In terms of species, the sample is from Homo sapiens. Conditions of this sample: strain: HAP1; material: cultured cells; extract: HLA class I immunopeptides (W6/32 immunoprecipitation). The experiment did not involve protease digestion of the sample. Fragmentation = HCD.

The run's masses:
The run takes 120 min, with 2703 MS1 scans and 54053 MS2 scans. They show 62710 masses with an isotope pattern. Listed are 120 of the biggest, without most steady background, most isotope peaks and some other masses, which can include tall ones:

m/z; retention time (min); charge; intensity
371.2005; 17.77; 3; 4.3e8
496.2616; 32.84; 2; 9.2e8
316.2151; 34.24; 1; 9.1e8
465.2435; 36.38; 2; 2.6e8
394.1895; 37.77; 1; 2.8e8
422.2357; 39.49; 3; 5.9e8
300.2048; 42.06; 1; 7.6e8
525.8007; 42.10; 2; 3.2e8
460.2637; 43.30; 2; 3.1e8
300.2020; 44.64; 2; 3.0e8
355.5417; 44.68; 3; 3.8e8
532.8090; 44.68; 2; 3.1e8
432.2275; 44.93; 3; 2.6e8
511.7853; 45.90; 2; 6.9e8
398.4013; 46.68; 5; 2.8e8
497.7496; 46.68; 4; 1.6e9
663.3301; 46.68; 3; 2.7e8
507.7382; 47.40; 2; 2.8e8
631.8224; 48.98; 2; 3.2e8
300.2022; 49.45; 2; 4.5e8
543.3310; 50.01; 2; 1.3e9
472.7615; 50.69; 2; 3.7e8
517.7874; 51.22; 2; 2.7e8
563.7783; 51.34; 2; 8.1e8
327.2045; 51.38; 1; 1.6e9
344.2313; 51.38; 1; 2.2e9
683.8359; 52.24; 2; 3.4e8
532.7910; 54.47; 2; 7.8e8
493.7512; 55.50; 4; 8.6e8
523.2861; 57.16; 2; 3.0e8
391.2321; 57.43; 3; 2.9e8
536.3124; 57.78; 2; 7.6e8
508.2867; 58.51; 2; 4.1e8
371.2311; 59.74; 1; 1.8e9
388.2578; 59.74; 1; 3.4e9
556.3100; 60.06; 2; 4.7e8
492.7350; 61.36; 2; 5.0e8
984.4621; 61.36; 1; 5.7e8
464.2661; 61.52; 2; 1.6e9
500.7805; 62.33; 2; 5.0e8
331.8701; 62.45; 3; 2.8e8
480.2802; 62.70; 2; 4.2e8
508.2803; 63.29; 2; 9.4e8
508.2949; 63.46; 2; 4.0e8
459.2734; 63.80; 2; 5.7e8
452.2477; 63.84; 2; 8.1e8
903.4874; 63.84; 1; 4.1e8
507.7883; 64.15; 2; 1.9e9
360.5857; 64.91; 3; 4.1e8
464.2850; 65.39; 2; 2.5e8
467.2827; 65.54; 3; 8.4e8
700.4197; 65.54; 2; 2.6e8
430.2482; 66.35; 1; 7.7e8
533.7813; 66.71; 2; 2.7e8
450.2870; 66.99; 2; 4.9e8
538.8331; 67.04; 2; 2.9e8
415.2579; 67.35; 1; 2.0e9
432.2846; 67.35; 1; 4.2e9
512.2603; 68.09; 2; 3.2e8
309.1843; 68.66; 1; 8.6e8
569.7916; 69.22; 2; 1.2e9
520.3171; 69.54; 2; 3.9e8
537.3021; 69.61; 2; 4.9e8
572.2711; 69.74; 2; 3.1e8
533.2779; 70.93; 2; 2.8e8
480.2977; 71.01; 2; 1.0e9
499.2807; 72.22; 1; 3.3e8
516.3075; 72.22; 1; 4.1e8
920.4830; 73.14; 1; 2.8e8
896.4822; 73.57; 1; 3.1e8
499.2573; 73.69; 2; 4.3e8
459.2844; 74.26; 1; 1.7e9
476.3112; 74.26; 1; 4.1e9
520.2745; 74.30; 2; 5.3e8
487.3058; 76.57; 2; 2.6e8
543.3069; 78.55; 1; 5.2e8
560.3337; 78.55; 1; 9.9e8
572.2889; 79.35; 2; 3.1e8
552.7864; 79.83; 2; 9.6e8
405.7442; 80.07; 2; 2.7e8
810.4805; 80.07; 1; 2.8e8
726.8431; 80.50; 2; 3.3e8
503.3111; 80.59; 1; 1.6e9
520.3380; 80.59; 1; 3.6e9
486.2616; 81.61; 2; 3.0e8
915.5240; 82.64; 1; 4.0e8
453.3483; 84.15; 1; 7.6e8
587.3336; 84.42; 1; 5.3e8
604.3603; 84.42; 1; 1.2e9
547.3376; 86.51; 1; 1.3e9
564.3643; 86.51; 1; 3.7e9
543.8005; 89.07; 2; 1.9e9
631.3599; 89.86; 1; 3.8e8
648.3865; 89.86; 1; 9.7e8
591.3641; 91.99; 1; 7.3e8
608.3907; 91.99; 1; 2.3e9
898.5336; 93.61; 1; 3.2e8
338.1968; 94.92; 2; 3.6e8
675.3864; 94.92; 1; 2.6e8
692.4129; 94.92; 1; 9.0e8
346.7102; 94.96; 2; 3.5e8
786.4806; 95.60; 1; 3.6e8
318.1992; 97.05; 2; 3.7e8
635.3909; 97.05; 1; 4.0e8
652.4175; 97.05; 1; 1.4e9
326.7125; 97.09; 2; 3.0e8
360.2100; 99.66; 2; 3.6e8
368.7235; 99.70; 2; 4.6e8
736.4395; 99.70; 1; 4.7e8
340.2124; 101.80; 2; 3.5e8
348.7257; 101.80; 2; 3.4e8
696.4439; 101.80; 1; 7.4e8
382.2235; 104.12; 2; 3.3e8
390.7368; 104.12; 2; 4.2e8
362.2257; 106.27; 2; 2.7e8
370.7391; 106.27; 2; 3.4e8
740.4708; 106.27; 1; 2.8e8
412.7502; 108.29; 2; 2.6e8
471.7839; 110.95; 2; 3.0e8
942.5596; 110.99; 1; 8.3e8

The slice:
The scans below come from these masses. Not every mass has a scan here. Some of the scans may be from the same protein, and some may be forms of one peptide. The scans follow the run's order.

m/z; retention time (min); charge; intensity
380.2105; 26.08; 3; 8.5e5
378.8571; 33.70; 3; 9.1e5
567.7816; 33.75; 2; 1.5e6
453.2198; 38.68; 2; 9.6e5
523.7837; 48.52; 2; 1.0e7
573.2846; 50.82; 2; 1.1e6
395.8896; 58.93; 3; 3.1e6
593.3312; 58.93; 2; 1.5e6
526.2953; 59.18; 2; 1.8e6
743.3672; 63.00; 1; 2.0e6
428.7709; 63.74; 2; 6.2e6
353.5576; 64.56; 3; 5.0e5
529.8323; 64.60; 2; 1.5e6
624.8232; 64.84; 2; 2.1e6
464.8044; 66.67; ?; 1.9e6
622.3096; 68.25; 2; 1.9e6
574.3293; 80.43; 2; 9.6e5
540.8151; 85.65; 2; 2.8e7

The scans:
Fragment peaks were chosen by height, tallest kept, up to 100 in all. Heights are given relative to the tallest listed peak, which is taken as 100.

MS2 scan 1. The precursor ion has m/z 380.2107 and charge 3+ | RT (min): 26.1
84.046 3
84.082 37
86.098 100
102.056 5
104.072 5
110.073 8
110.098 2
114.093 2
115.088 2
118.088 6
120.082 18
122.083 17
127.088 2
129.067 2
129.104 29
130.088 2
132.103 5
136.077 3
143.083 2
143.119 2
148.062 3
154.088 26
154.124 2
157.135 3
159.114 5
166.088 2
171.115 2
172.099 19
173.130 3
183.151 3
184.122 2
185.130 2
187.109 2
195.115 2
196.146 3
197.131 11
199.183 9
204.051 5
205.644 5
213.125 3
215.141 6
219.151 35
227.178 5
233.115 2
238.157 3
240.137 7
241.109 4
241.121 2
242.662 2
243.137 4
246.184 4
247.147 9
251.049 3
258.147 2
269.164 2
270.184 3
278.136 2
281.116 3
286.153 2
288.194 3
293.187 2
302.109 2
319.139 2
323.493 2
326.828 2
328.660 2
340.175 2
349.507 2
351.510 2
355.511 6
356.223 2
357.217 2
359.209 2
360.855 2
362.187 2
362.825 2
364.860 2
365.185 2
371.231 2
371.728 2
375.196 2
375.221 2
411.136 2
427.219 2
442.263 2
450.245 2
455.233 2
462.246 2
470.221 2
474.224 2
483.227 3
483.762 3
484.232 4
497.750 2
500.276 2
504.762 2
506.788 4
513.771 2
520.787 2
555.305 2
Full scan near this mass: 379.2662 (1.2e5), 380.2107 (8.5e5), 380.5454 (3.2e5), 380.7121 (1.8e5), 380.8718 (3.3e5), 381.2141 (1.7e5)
Fragment matches: no assignments
Interpretation: no confident match

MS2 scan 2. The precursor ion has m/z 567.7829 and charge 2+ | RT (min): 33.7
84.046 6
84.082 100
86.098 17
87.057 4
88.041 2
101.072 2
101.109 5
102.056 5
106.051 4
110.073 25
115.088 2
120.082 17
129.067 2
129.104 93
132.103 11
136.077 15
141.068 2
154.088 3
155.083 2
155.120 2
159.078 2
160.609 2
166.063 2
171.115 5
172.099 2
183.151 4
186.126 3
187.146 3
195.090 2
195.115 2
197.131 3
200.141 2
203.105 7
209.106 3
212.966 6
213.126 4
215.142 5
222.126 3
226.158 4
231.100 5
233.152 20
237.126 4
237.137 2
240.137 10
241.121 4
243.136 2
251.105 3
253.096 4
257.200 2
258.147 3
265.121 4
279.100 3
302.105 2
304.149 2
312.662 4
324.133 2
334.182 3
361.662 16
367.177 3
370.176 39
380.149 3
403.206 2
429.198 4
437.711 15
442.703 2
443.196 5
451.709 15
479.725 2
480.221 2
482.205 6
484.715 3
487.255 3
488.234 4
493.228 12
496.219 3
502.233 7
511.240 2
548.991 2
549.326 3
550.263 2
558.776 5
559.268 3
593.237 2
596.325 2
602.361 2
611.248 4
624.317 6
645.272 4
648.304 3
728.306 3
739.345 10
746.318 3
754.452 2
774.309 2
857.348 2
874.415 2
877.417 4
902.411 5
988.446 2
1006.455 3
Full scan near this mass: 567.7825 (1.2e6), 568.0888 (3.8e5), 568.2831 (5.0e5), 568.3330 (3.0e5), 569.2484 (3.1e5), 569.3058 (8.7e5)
Fragment matches:
m/z 84.082: imm. K-NH3
m/z 370.176: b_7^2
m/z 110.073: imm. H
m/z 233.152: y_2
m/z 86.098: imm. L/I
m/z 361.662: b_7-NH3^2
m/z 451.709: b_8^2
m/z 136.077: imm. Y
m/z 493.228: y_4-H2O
m/z 132.103: y_1
m/z 739.345: b_7
m/z 240.137: b_2-H2O
m/z 502.233: b_9^2
m/z 84.046: imm. E-H2O
m/z 624.317: b_6
m/z 558.776: prec-H2O^2
m/z 443.196: b_8-NH3^2
m/z 215.142: y_2-H2O
m/z 902.411: b_8
m/z 102.056: imm. E
m/z 101.109: a_1
m/z 312.662: b_6^2
m/z 241.121: b_2-NH3
m/z 877.417: y_8
m/z 648.304: y_5
m/z 367.177: internal SAAH
m/z 258.147: b_2
m/z 1006.455: y_9
m/z 380.149: internal DYT
m/z 559.268: prec-NH3^2
m/z 487.255: b_5
m/z 304.149: b_6-NH3^2
m/z 511.240: y_4
m/z 988.446: y_9-H2O
m/z 88.041: imm. D
m/z 874.415: a_8
m/z 596.325: a_6
m/z 324.133: internal AHD
m/z 442.703: b_8-H2O^2
Interpretation: KESAAHDYTL (prob. 99%)
Source protein: Tyrosine-protein phosphatase non-receptor type 11 (PTPN11, Q06124)

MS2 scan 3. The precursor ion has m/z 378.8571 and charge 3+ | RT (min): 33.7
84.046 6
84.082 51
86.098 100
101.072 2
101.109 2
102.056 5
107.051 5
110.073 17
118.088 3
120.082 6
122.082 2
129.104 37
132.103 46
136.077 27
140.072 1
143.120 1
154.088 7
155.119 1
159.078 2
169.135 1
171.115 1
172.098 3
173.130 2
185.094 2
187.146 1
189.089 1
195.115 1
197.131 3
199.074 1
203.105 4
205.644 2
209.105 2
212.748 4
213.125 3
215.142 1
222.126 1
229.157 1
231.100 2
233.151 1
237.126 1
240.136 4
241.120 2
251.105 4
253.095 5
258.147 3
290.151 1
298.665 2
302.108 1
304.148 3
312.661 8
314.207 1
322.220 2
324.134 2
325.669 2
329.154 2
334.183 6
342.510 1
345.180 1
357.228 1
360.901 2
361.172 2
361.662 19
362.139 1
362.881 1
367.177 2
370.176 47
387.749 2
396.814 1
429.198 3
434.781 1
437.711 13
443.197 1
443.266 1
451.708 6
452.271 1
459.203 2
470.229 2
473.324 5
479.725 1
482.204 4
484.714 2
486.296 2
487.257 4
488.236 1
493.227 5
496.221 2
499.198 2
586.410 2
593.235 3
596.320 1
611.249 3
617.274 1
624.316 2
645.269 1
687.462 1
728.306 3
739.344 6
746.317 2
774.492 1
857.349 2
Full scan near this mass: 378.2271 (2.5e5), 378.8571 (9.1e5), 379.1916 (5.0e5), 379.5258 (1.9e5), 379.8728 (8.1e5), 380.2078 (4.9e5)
The same neutral mass as scan 2, at another charge and at about the same time. Shared peaks include scan 2's b_5, b_6, b_6^2, b_7, b_7^2, b_8^2, y_1 and y_2.
Fragment matches:
m/z 86.098: imm. L/I
m/z 84.082: imm. K-NH3
m/z 370.176: b_7^2
m/z 132.103: y_1
m/z 136.077: imm. Y
m/z 361.662: b_7-NH3^2
m/z 110.073: imm. H
m/z 312.661: b_6^2
m/z 451.708: b_8^2
m/z 739.344: b_7
m/z 84.046: imm. E-H2O
m/z 493.227: y_4-H2O
m/z 102.056: imm. E
m/z 253.095: internal HD
m/z 240.136: b_2-H2O
m/z 487.257: b_5
m/z 258.147: b_2
m/z 304.148: b_6-NH3^2
m/z 101.109: a_1
m/z 324.134: internal AHD
m/z 624.316: b_6
m/z 241.120: b_2-NH3
m/z 159.078: internal SA
m/z 367.177: internal SAAH
m/z 209.105: internal AH
m/z 470.229: b_5-NH3
m/z 361.172: b_7-H2O^2
m/z 345.180: b_3
m/z 443.197: b_8-NH3^2
m/z 233.151: y_2
m/z 215.142: y_2-H2O
m/z 596.320: a_6
Interpretation: KESAAHDYTL (prob. 99%)
Source protein: Tyrosine-protein phosphatase non-receptor type 11 (PTPN11, Q06124)

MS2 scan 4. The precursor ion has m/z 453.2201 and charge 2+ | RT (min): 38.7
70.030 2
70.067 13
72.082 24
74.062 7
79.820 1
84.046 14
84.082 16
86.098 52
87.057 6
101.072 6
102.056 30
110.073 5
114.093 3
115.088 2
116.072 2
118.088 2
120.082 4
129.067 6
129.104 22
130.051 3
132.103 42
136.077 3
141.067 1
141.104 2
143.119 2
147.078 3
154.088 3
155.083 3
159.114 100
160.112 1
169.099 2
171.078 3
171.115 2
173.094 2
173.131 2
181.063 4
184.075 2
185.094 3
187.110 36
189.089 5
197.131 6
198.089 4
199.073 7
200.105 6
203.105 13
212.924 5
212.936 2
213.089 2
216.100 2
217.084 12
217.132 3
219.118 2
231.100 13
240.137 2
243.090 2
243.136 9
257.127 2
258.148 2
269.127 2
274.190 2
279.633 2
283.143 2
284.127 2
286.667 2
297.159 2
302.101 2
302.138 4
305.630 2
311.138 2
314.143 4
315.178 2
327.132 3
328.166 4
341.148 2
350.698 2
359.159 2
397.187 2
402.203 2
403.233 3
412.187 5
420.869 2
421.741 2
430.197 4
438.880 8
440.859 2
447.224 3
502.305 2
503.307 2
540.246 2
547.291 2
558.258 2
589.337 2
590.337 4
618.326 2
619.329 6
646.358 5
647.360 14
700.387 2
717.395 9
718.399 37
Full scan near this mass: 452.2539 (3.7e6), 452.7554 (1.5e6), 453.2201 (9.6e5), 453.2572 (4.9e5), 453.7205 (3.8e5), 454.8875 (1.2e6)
Fragment matches:
m/z 86.098: imm. L/I
m/z 132.103: y_1
m/z 102.056: imm. E
m/z 84.046: imm. E-H2O
m/z 231.100: b_2
m/z 203.105: a_2
m/z 243.136: y_2-H2O
m/z 74.062: a_1
m/z 101.072: imm. Q
m/z 200.105: internal AGA
m/z 412.187: b_5-H2O
m/z 430.197: b_5
m/z 302.138: b_3
m/z 328.166: internal AGAQ
m/z 114.093: y_1-H2O
m/z 359.159: b_4
m/z 540.246: b_6-H2O
m/z 257.127: internal GAQ
m/z 284.127: b_3-H2O
m/z 213.089: b_2-H2O
m/z 341.148: b_4-H2O
m/z 558.258: b_6
m/z 402.203: a_5
Interpretation: TEAGAQSEL (prob. 99%)
Source protein: Protein disulfide-isomerase A6 (PDIA6, Q15084)

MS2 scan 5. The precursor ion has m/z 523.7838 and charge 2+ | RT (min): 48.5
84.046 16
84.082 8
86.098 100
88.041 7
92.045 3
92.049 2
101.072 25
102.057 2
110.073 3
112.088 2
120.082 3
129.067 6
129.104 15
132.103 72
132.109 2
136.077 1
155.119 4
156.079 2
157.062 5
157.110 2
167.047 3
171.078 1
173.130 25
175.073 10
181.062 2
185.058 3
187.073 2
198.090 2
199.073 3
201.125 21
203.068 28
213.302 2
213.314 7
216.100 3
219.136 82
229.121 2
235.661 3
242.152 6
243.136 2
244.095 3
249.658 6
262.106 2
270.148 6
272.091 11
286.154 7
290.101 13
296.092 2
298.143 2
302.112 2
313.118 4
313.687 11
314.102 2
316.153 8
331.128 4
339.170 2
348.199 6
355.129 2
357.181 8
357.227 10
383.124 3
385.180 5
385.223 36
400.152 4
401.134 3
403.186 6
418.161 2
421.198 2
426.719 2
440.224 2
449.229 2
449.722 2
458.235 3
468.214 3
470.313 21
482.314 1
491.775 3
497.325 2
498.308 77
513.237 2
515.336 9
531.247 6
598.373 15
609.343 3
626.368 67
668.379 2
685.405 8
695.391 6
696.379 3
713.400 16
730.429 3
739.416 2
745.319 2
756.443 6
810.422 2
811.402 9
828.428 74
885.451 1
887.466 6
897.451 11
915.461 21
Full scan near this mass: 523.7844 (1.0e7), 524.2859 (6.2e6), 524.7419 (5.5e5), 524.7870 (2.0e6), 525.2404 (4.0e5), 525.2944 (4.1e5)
Fragment matches:
m/z 86.098: imm. L/I
m/z 219.136: y_2
m/z 498.308: b_4
m/z 828.428: b_7
m/z 132.103: y_1
m/z 626.368: b_5
m/z 385.223: b_3
m/z 203.068: internal SD
m/z 101.072: imm. Q
m/z 915.461: b_8
m/z 201.125: y_2-H2O
m/z 470.313: a_4
m/z 713.400: b_6
m/z 84.046: imm. E-H2O
m/z 598.373: a_5
m/z 290.101: internal SDS
m/z 313.687: b_5^2
m/z 897.451: b_8-H2O
m/z 272.091: internal SDS-H2O
m/z 175.073: internal SD-CO
m/z 357.227: a_3
m/z 811.402: b_7-NH3
m/z 316.153: y_3-H2O
m/z 685.405: a_6
m/z 286.154: b_2
m/z 88.041: imm. D
m/z 348.199: b_6-H2O^2
m/z 403.186: y_4-H2O
m/z 531.247: y_5-H2O
m/z 242.152: internal IQ
m/z 887.466: a_8
m/z 695.391: b_6-H2O
m/z 249.658: b_4^2
m/z 331.128: internal QSD
m/z 313.118: internal QSD-H2O
m/z 696.379: b_6-NH3
m/z 185.058: internal SD-H2O
m/z 609.343: b_5-NH3
m/z 458.235: b_8^2
m/z 216.100: internal QS
m/z 229.121: internal EV
m/z 102.057: imm. E
m/z 449.722: b_8-NH3^2
m/z 449.229: b_8-H2O^2
m/z 421.198: y_4
m/z 198.090: internal QS-H2O
m/z 112.088: imm. R-NH3
m/z 418.161: internal QSDS
m/z 810.422: b_7-H2O
Interpretation: REVIQSDSL (prob. 99%)
Source protein: Protein disulfide-isomerase A6 (PDIA6, Q15084)

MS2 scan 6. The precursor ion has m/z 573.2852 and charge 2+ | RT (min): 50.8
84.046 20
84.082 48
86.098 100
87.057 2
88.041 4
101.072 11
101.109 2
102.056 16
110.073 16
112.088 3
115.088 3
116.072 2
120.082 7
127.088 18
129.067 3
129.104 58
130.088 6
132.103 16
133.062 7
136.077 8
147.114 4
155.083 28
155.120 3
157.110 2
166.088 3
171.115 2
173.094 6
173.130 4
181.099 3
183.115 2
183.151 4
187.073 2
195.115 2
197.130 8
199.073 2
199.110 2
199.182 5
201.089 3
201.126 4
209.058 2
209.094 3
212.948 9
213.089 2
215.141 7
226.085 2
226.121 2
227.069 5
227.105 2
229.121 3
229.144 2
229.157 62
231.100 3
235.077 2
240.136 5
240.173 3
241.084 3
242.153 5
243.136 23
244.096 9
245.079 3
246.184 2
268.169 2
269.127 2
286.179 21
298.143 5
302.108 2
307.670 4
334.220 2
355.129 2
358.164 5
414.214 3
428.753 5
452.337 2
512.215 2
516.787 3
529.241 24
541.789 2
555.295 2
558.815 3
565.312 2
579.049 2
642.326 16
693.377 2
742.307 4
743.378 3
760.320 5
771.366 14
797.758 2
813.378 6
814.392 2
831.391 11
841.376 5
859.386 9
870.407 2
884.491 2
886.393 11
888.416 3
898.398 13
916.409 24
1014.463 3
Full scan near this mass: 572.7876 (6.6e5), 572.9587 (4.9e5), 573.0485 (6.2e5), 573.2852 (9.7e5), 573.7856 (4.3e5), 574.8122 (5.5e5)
Fragment matches:
m/z 86.098: imm. L/I
m/z 529.241: b_4
m/z 243.136: y_2-NH3
m/z 84.046: imm. E-H2O
m/z 132.103: y_1
m/z 102.056: imm. E
m/z 642.326: b_5
m/z 771.366: b_6
m/z 886.393: b_7
m/z 101.072: imm. Q
m/z 358.164: y_3-NH3
m/z 242.153: y_2-H2O
m/z 88.041: imm. D
m/z 1014.463: b_8
m/z 743.378: a_6
m/z 112.088: imm. R-NH3
m/z 414.214: b_3
m/z 269.127: b_2-NH3
m/z 512.215: b_4-NH3
Interpretation: REQDIEDQL (prob. 90%)
Source protein: E3 ubiquitin-protein ligase TRIM8 (TRIM8, Q9BZR9)

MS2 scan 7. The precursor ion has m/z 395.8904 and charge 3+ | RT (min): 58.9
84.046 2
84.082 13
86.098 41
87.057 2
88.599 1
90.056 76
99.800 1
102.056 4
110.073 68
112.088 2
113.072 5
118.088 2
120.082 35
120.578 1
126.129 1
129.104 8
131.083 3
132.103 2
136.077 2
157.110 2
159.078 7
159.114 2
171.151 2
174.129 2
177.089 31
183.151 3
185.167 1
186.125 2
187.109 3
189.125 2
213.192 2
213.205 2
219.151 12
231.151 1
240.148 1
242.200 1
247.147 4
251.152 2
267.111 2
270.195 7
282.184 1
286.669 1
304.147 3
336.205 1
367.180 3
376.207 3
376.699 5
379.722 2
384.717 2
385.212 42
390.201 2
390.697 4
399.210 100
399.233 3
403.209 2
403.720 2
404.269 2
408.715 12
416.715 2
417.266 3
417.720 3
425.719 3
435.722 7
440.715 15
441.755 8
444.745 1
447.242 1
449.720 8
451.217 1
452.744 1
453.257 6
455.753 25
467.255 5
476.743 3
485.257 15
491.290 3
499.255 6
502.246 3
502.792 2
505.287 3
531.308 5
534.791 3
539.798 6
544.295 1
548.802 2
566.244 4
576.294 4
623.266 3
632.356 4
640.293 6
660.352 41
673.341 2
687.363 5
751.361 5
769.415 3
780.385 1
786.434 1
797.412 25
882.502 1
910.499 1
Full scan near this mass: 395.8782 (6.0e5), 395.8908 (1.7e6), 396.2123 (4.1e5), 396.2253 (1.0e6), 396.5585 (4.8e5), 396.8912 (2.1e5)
Fragment matches:
m/z 399.210: b_6^2
m/z 90.056: y_1
m/z 110.073: imm. H
m/z 660.352: b_5
m/z 86.098: imm. L/I
m/z 120.082: imm. F
m/z 177.089: y_2
m/z 797.412: b_6
m/z 455.753: b_7^2
m/z 159.078: y_2-H2O
m/z 270.195: b_2
m/z 539.798: b_9-H2O^2
m/z 531.308: b_4
m/z 632.356: a_5
m/z 102.056: imm. E
m/z 390.697: b_6-NH3^2
m/z 505.287: b_8^2
m/z 187.109: internal VS
m/z 417.266: b_3
m/z 769.415: a_6
m/z 87.057: imm. N
m/z 548.802: b_9^2
m/z 251.152: internal HL
m/z 267.111: internal EH
m/z 159.114: internal VS-CO
m/z 84.046: imm. E-H2O
m/z 112.088: imm. R-NH3
m/z 780.385: b_6-NH3
m/z 910.499: b_7
m/z 447.242: b_7-NH3^2
m/z 882.502: a_7
m/z 242.200: a_2
Interpretation: RLFNEHLVSA (prob. 99%)
Source protein: KICSTOR complex protein SZT2 (SZT2, Q5T011)
Probable second peptide in the scan: RM[+15.9949]FDGKFVVA (3+, m/z 395.88): y_2 189.125, b_2 304.147, b_3 451.217, b_4 566.244, b_5 623.266, b_6 751.361

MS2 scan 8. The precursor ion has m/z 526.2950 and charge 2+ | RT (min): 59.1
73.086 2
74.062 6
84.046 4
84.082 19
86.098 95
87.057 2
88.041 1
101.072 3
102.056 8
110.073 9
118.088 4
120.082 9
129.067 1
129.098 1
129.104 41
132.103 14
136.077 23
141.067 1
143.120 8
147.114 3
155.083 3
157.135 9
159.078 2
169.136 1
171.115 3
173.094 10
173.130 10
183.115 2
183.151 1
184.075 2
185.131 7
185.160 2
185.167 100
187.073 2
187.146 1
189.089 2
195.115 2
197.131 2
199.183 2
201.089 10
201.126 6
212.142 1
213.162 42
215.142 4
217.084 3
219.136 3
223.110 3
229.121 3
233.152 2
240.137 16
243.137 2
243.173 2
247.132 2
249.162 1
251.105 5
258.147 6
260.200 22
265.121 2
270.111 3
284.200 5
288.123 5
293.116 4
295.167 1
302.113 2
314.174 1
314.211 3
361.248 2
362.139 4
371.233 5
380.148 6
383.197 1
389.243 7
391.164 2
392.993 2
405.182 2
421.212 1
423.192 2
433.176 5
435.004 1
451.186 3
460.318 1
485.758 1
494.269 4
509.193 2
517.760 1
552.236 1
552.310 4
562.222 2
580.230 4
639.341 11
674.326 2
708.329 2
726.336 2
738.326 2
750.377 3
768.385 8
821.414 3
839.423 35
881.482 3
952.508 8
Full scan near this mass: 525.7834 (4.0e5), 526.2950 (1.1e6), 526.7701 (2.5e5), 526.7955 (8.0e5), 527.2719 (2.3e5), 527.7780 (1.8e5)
Fragment matches:
m/z 185.167: a_2
m/z 86.098: imm. L/I
m/z 213.162: b_2
m/z 839.423: y_7
m/z 136.077: imm. Y
m/z 260.200: y_2
m/z 84.082: imm. K-NH3
m/z 240.137: internal EK-H2O
m/z 132.103: y_1
m/z 639.341: y_5
m/z 201.089: internal AE
m/z 173.094: internal AE-CO
m/z 157.135: internal LA-CO
m/z 102.056: imm. E
m/z 768.385: y_6
m/z 952.508: y_8
m/z 389.243: y_3
m/z 185.131: internal LA
m/z 258.147: internal EK
m/z 380.148: internal ESY
m/z 251.105: internal SY
m/z 288.123: internal AES
m/z 284.200: b_3
m/z 371.233: y_3-H2O
m/z 293.116: internal YE
m/z 552.310: y_4
m/z 362.139: internal ESY-H2O
m/z 84.046: imm. E-H2O
m/z 217.084: internal ES
m/z 223.110: internal SY-CO
m/z 821.414: y_7-H2O
m/z 750.377: y_6-H2O
m/z 451.186: internal AESY
m/z 270.111: internal AES-H2O
m/z 243.173: y_2-NH3
m/z 189.089: internal ES-CO
m/z 509.193: internal ESYE
m/z 265.121: internal YE-CO
m/z 421.212: internal YEK
m/z 314.174: internal LAE
Interpretation: VLAESYEKI (prob. 99%)
Source protein: Iron-responsive element-binding protein 2 (IREB2, P48200)

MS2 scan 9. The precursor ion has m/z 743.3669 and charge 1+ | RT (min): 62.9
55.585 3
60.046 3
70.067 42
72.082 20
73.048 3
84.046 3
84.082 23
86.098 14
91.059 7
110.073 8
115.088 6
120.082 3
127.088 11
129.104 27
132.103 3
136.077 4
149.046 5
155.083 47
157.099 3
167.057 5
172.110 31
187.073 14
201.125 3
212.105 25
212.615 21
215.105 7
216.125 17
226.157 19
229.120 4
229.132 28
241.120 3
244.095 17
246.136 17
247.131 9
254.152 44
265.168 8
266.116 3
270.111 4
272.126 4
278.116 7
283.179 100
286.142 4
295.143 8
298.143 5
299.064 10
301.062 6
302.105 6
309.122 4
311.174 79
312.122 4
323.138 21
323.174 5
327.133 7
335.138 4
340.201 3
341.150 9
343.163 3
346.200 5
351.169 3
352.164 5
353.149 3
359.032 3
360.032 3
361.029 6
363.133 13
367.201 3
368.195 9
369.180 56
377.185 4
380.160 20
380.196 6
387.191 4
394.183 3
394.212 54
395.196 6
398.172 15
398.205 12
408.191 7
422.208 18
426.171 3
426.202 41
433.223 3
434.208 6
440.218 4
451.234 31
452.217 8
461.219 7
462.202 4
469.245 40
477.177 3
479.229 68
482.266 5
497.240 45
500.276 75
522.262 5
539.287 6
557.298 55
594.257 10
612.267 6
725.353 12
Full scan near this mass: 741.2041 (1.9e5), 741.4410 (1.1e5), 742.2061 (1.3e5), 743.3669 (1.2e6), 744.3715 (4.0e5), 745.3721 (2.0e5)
Fragment matches:
m/z 311.174: internal GPGV
m/z 500.276: y_5
m/z 479.229: b_6-H2O
m/z 369.180: internal PGVD
m/z 557.298: y_6
m/z 497.240: b_6
m/z 254.152: internal PGV
m/z 70.067: imm. P
m/z 469.245: a_6
m/z 212.105: internal GPG
m/z 323.138: b_4-H2O
m/z 72.082: imm. V
m/z 380.160: b_5-H2O
m/z 244.095: b_3
m/z 398.172: b_5
m/z 187.073: b_2
m/z 86.098: imm. L/I
m/z 725.353: prec-H2O
m/z 594.257: b_7-H2O
m/z 341.150: b_4
m/z 247.131: y_2
m/z 539.287: y_6-H2O
m/z 612.267: b_7
m/z 482.266: y_5-H2O
m/z 346.200: y_3
m/z 229.120: y_2-H2O
m/z 272.126: internal GVD
m/z 132.103: y_1
m/z 84.046: imm. E-H2O
Interpretation: GEGPGVDL (prob. 99%)
Source protein: Nicotinate phosphoribosyltransferase (NAPRT, Q6XQN6)

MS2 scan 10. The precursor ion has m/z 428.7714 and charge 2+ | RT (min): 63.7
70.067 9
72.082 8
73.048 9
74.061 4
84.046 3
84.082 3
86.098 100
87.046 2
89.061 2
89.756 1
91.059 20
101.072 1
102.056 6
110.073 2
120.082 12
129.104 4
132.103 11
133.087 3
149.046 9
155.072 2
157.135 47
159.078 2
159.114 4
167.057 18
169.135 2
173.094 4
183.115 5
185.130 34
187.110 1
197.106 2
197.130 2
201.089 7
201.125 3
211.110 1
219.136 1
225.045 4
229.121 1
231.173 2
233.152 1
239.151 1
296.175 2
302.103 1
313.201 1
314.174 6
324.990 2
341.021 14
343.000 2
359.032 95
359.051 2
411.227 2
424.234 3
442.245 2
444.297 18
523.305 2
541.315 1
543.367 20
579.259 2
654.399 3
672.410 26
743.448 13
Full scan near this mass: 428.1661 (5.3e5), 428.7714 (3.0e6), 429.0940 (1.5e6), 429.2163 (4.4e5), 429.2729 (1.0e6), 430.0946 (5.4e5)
Fragment matches:
m/z 86.098: imm. L/I
m/z 157.135: a_2
m/z 185.130: b_2
m/z 672.410: y_6
m/z 543.367: y_5
m/z 444.297: y_4
m/z 743.448: y_7
m/z 132.103: y_1
m/z 72.082: imm. V
m/z 201.089: internal AE
m/z 314.174: b_3
m/z 102.056: imm. E
m/z 173.094: internal AE-CO
m/z 654.399: y_6-H2O
m/z 201.125: internal EV-CO
m/z 84.046: imm. E-H2O
m/z 231.173: y_2
m/z 442.245: internal EVGR
m/z 313.201: internal VGR
m/z 229.121: internal EV
m/z 211.110: internal EV-H2O
Interpretation: LAEVGRVL (prob. 95%)
Source protein: eEF1A lysine and N-terminal methyltransferase (METTL13, Q8N6R0)

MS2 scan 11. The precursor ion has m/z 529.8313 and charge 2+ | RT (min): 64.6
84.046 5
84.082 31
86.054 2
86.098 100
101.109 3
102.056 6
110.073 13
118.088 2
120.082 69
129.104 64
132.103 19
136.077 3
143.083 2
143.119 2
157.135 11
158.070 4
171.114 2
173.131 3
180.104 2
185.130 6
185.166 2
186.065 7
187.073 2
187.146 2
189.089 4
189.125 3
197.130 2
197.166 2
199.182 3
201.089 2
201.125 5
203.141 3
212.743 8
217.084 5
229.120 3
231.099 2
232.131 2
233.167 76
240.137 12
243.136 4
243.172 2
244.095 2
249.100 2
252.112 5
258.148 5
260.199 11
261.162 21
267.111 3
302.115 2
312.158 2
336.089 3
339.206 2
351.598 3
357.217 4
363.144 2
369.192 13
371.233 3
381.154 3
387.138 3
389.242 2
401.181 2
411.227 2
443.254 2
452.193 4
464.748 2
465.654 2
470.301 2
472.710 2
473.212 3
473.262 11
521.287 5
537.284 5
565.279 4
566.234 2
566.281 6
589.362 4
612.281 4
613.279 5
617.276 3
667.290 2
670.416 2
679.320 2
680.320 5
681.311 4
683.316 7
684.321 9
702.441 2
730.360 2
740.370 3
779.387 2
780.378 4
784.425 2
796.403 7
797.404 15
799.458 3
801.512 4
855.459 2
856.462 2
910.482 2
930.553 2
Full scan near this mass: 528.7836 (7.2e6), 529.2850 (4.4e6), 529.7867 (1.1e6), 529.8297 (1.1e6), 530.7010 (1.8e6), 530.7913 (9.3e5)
Fragment matches:
m/z 86.098: imm. L/I
m/z 84.082: imm. K-NH3
m/z 132.103: y_1
m/z 240.137: b_2-H2O
m/z 260.199: y_2
m/z 102.056: imm. E
m/z 258.148: b_2
m/z 84.046: imm. E-H2O
m/z 589.362: y_5
m/z 357.217: b_3
m/z 801.512: y_7
m/z 101.109: a_1
m/z 371.233: y_3-H2O
m/z 799.458: b_7
m/z 702.441: y_6
m/z 930.553: y_8
m/z 670.416: b_6
m/z 389.242: y_3
m/z 339.206: b_3-H2O
m/z 470.301: b_4
m/z 443.254: internal ISLE
m/z 243.172: y_2-NH3
Interpretation: KEVISLEKL (prob. 99%)
Source protein: Gigaxonin (GAN, Q9H2C0)

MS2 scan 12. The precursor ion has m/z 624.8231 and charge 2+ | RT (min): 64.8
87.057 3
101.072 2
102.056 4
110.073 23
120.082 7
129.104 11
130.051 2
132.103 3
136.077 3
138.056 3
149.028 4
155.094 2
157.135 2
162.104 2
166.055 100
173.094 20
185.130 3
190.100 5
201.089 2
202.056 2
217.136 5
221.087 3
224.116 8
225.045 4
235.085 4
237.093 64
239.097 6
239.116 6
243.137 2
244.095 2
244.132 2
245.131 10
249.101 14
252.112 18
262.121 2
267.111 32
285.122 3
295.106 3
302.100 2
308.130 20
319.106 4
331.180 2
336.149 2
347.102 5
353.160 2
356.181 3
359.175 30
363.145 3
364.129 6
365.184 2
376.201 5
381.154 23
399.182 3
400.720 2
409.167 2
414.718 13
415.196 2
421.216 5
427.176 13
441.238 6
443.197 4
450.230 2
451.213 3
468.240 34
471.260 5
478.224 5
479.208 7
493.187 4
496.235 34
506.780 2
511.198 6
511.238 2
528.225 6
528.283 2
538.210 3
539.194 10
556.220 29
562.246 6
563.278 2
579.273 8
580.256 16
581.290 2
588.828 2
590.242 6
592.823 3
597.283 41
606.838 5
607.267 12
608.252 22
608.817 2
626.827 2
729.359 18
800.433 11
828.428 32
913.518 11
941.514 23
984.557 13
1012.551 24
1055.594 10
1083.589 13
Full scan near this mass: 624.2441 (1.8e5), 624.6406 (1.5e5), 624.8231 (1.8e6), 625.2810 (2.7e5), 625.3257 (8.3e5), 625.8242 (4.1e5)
Fragment matches:
m/z 166.055: y_1
m/z 237.093: y_2
m/z 828.428: b_7
m/z 1012.551: b_9
m/z 941.514: b_8
m/z 173.094: y_2-CH4SO
m/z 308.130: y_3
m/z 729.359: b_6
m/z 414.718: b_7^2
m/z 1083.589: b_10
m/z 984.557: a_9
m/z 913.518: a_8
m/z 800.433: a_7
m/z 1055.594: a_10
m/z 471.260: b_8^2
m/z 421.216: y_4
m/z 102.056: imm. E
m/z 592.823: prec-CH4SO^2
m/z 87.057: imm. N
m/z 356.181: b_6-H2O^2
m/z 528.283: b_4
m/z 506.780: b_9^2
m/z 365.184: b_6^2
m/z 415.196: b_3
m/z 244.132: y_3-CH4SO
Interpretation: REELSNVLAAM[+15.9949] (prob. 99%)
Source protein: Large ribosomal subunit protein eL36 (RPL36, Q9Y3U8)

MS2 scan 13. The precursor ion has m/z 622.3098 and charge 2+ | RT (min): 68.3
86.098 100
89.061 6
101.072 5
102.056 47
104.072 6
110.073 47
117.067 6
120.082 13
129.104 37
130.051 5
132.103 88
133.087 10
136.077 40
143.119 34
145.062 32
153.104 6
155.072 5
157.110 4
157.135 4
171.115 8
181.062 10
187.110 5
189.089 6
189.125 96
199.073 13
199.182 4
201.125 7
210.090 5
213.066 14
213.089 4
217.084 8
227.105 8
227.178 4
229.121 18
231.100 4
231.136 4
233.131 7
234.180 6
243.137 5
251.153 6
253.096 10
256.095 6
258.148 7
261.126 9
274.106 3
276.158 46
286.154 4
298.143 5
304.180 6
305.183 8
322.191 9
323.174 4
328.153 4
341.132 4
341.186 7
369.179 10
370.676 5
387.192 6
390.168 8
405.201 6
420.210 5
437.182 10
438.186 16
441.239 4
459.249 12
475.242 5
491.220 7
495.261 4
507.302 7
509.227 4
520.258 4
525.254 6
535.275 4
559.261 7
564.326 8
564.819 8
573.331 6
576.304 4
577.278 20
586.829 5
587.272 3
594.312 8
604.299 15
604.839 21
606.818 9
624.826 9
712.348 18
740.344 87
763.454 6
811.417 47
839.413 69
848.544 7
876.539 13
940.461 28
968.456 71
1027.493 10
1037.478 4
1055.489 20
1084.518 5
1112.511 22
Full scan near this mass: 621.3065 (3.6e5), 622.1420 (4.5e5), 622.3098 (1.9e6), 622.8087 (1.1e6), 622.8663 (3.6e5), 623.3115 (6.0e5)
Fragment matches:
m/z 86.098: imm. L/I
m/z 189.125: y_2
m/z 132.103: y_1
m/z 740.344: b_6
m/z 968.456: b_8
m/z 839.413: b_7
m/z 811.417: a_7
m/z 102.056: imm. E
m/z 276.158: y_3
m/z 136.077: imm. Y
m/z 145.062: internal SG
m/z 940.461: a_8
m/z 1112.511: b_10
m/z 577.278: b_5
m/z 1055.489: b_9
m/z 229.121: internal VE
m/z 712.348: a_6
m/z 120.082: imm. F
m/z 199.073: internal ES-H2O
m/z 1027.493: a_9
m/z 171.115: y_2-H2O
m/z 217.084: internal ES
m/z 201.125: internal VE-CO
m/z 258.148: y_3-H2O
m/z 405.201: y_4
m/z 117.067: internal SG-CO
m/z 387.192: y_4-H2O
m/z 189.089: internal ES-CO
m/z 256.095: internal ESG-H2O
m/z 370.676: b_6^2
m/z 420.210: b_7^2
m/z 1084.518: a_10
m/z 1037.478: b_9-H2O
m/z 520.258: b_4
m/z 286.154: b_2
m/z 274.106: internal ESG
Interpretation: REFSGYVESGL (prob. 99%)
Source protein: Annexin A7 (ANXA7, P20073)

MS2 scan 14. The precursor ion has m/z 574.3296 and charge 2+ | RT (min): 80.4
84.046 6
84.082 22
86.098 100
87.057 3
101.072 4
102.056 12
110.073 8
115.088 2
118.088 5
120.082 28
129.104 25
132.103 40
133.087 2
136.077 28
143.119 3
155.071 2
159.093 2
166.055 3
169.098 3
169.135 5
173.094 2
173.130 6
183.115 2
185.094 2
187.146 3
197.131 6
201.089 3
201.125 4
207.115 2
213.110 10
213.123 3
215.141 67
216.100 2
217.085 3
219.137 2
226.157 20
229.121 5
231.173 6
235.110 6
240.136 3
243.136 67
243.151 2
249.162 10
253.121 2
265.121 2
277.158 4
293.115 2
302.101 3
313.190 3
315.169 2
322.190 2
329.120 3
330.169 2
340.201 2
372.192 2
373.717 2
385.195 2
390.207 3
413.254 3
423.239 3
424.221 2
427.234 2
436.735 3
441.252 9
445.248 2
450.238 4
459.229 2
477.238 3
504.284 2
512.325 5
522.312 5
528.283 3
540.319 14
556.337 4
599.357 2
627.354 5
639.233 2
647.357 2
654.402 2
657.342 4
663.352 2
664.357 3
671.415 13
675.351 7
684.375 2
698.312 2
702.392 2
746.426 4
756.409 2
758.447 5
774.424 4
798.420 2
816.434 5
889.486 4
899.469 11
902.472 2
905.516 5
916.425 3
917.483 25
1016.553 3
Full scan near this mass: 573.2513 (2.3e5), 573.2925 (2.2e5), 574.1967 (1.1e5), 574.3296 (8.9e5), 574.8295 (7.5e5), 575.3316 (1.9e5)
Fragment matches:
m/z 86.098: imm. L/I
m/z 243.136: b_2
m/z 215.141: a_2
m/z 132.103: y_1
m/z 120.082: imm. F
m/z 917.483: b_8
m/z 84.082: imm. K-NH3
m/z 226.157: internal PK
m/z 540.319: internal PKNTV
m/z 671.415: y_6
m/z 102.056: imm. E
m/z 899.469: b_8-H2O
m/z 441.252: internal PKNT
m/z 84.046: imm. E-H2O
m/z 173.130: internal TV-CO
m/z 235.110: internal FS
m/z 231.173: y_2
m/z 816.434: b_7
m/z 905.516: y_8
m/z 758.447: y_7
m/z 201.125: internal TV
m/z 450.238: b_8-H2O^2
m/z 889.486: a_8
m/z 390.207: b_3
m/z 313.190: internal SPK
m/z 477.238: b_4
m/z 87.057: imm. N
m/z 1016.553: b_9
m/z 340.201: internal PKN
m/z 207.115: internal FS-CO
m/z 216.100: internal NT
m/z 315.169: internal NTV
m/z 185.094: internal SP
m/z 372.192: b_3-H2O
m/z 684.375: b_6-H2O
m/z 427.234: internal SPKN
m/z 702.392: b_6
m/z 243.151: internal KN
m/z 798.420: b_7-H2O
m/z 183.115: internal TV-H2O
Interpretation: LEFSPKNTVL (prob. 99%)
Source protein: Eukaryotic translation initiation factor 2A (EIF2A, Q9BY44)

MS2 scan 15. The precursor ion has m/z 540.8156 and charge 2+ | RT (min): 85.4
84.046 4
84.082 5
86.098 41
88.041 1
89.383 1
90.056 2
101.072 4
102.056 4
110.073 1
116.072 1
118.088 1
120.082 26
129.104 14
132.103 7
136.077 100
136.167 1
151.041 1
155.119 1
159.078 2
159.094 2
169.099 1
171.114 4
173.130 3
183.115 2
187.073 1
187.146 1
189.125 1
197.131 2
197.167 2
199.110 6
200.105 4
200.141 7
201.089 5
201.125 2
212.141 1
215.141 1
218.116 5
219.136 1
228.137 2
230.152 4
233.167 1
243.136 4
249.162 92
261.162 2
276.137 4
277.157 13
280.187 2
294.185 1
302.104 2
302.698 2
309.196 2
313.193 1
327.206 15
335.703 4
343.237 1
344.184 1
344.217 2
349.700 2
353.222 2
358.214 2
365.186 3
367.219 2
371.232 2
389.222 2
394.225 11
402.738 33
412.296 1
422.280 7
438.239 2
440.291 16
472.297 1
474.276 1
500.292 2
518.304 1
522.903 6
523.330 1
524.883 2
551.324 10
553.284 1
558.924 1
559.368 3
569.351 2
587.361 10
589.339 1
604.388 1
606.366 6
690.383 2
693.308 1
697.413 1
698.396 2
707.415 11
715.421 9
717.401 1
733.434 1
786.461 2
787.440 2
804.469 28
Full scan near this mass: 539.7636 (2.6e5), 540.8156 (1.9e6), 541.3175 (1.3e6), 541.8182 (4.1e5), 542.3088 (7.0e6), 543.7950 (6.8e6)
Fragment matches:
m/z 136.077: imm. Y
m/z 249.162: a_2
m/z 86.098: imm. L/I
m/z 402.738: y_7^2
m/z 804.469: y_7
m/z 120.082: imm. F
m/z 440.291: internal LPTK
m/z 327.206: internal PTK
m/z 277.157: b_2
m/z 394.225: y_7-NH3^2
m/z 707.415: y_6
m/z 587.361: internal PTKLF
m/z 715.421: internal PTKLFQ
m/z 606.366: y_5
m/z 199.110: internal PT
m/z 201.089: y_2-NH3
m/z 84.082: imm. K-NH3
m/z 218.116: y_2
m/z 171.114: internal PT-CO
m/z 84.046: imm. Q-NH3
m/z 230.152: internal TK
m/z 276.137: internal FQ
m/z 200.105: y_2-H2O
m/z 101.072: imm. Q
m/z 365.186: y_3
m/z 90.056: y_1
m/z 389.222: internal LFQ
m/z 690.383: y_6-NH3
m/z 309.196: internal PTK-H2O
m/z 787.440: y_7-NH3
m/z 786.461: y_7-H2O
m/z 261.162: internal LF
m/z 233.167: internal LF-CO
m/z 212.141: internal TK-H2O
m/z 343.237: internal TKL
m/z 589.339: y_5-NH3
Interpretation: YLPTKLFQA (prob. 99%)
Source protein: Phosphorylase b kinase regulatory subunit alpha, skeletal muscle isoform (PHKA1, P46020)

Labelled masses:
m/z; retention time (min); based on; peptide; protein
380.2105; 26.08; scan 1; unlabelled; -
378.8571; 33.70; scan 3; KESAAHDYTL; PTPN11
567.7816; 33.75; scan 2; KESAAHDYTL; PTPN11
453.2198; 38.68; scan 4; TEAGAQSEL; PDIA6
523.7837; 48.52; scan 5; REVIQSDSL; PDIA6
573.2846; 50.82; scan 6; REQDIEDQL; TRIM8
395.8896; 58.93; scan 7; RLFNEHLVSA; SZT2
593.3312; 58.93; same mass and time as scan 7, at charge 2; RLFNEHLVSA; SZT2
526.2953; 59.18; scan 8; VLAESYEKI; IREB2
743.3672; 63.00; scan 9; GEGPGVDL; NAPRT
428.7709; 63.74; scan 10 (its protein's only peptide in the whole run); LAEVGRVL; METTL13 (rests on one peptide)
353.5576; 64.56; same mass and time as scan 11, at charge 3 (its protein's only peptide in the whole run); KEVISLEKL; GAN (rests on one peptide)
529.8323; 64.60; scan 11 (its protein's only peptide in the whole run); KEVISLEKL; GAN (rests on one peptide)
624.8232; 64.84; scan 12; REELSNVLAAM[+15.9949]; RPL36
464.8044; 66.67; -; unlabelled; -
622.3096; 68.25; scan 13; REFSGYVESGL; ANXA7
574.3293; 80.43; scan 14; LEFSPKNTVL; EIF2A
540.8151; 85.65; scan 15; YLPTKLFQA; PHKA1

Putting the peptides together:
- Scans 4 and 5: 2 peptides of Protein disulfide-isomerase A6 (PDIA6, Q15084). These scans cover residues 37-45 and 337-345 of its 440 residues.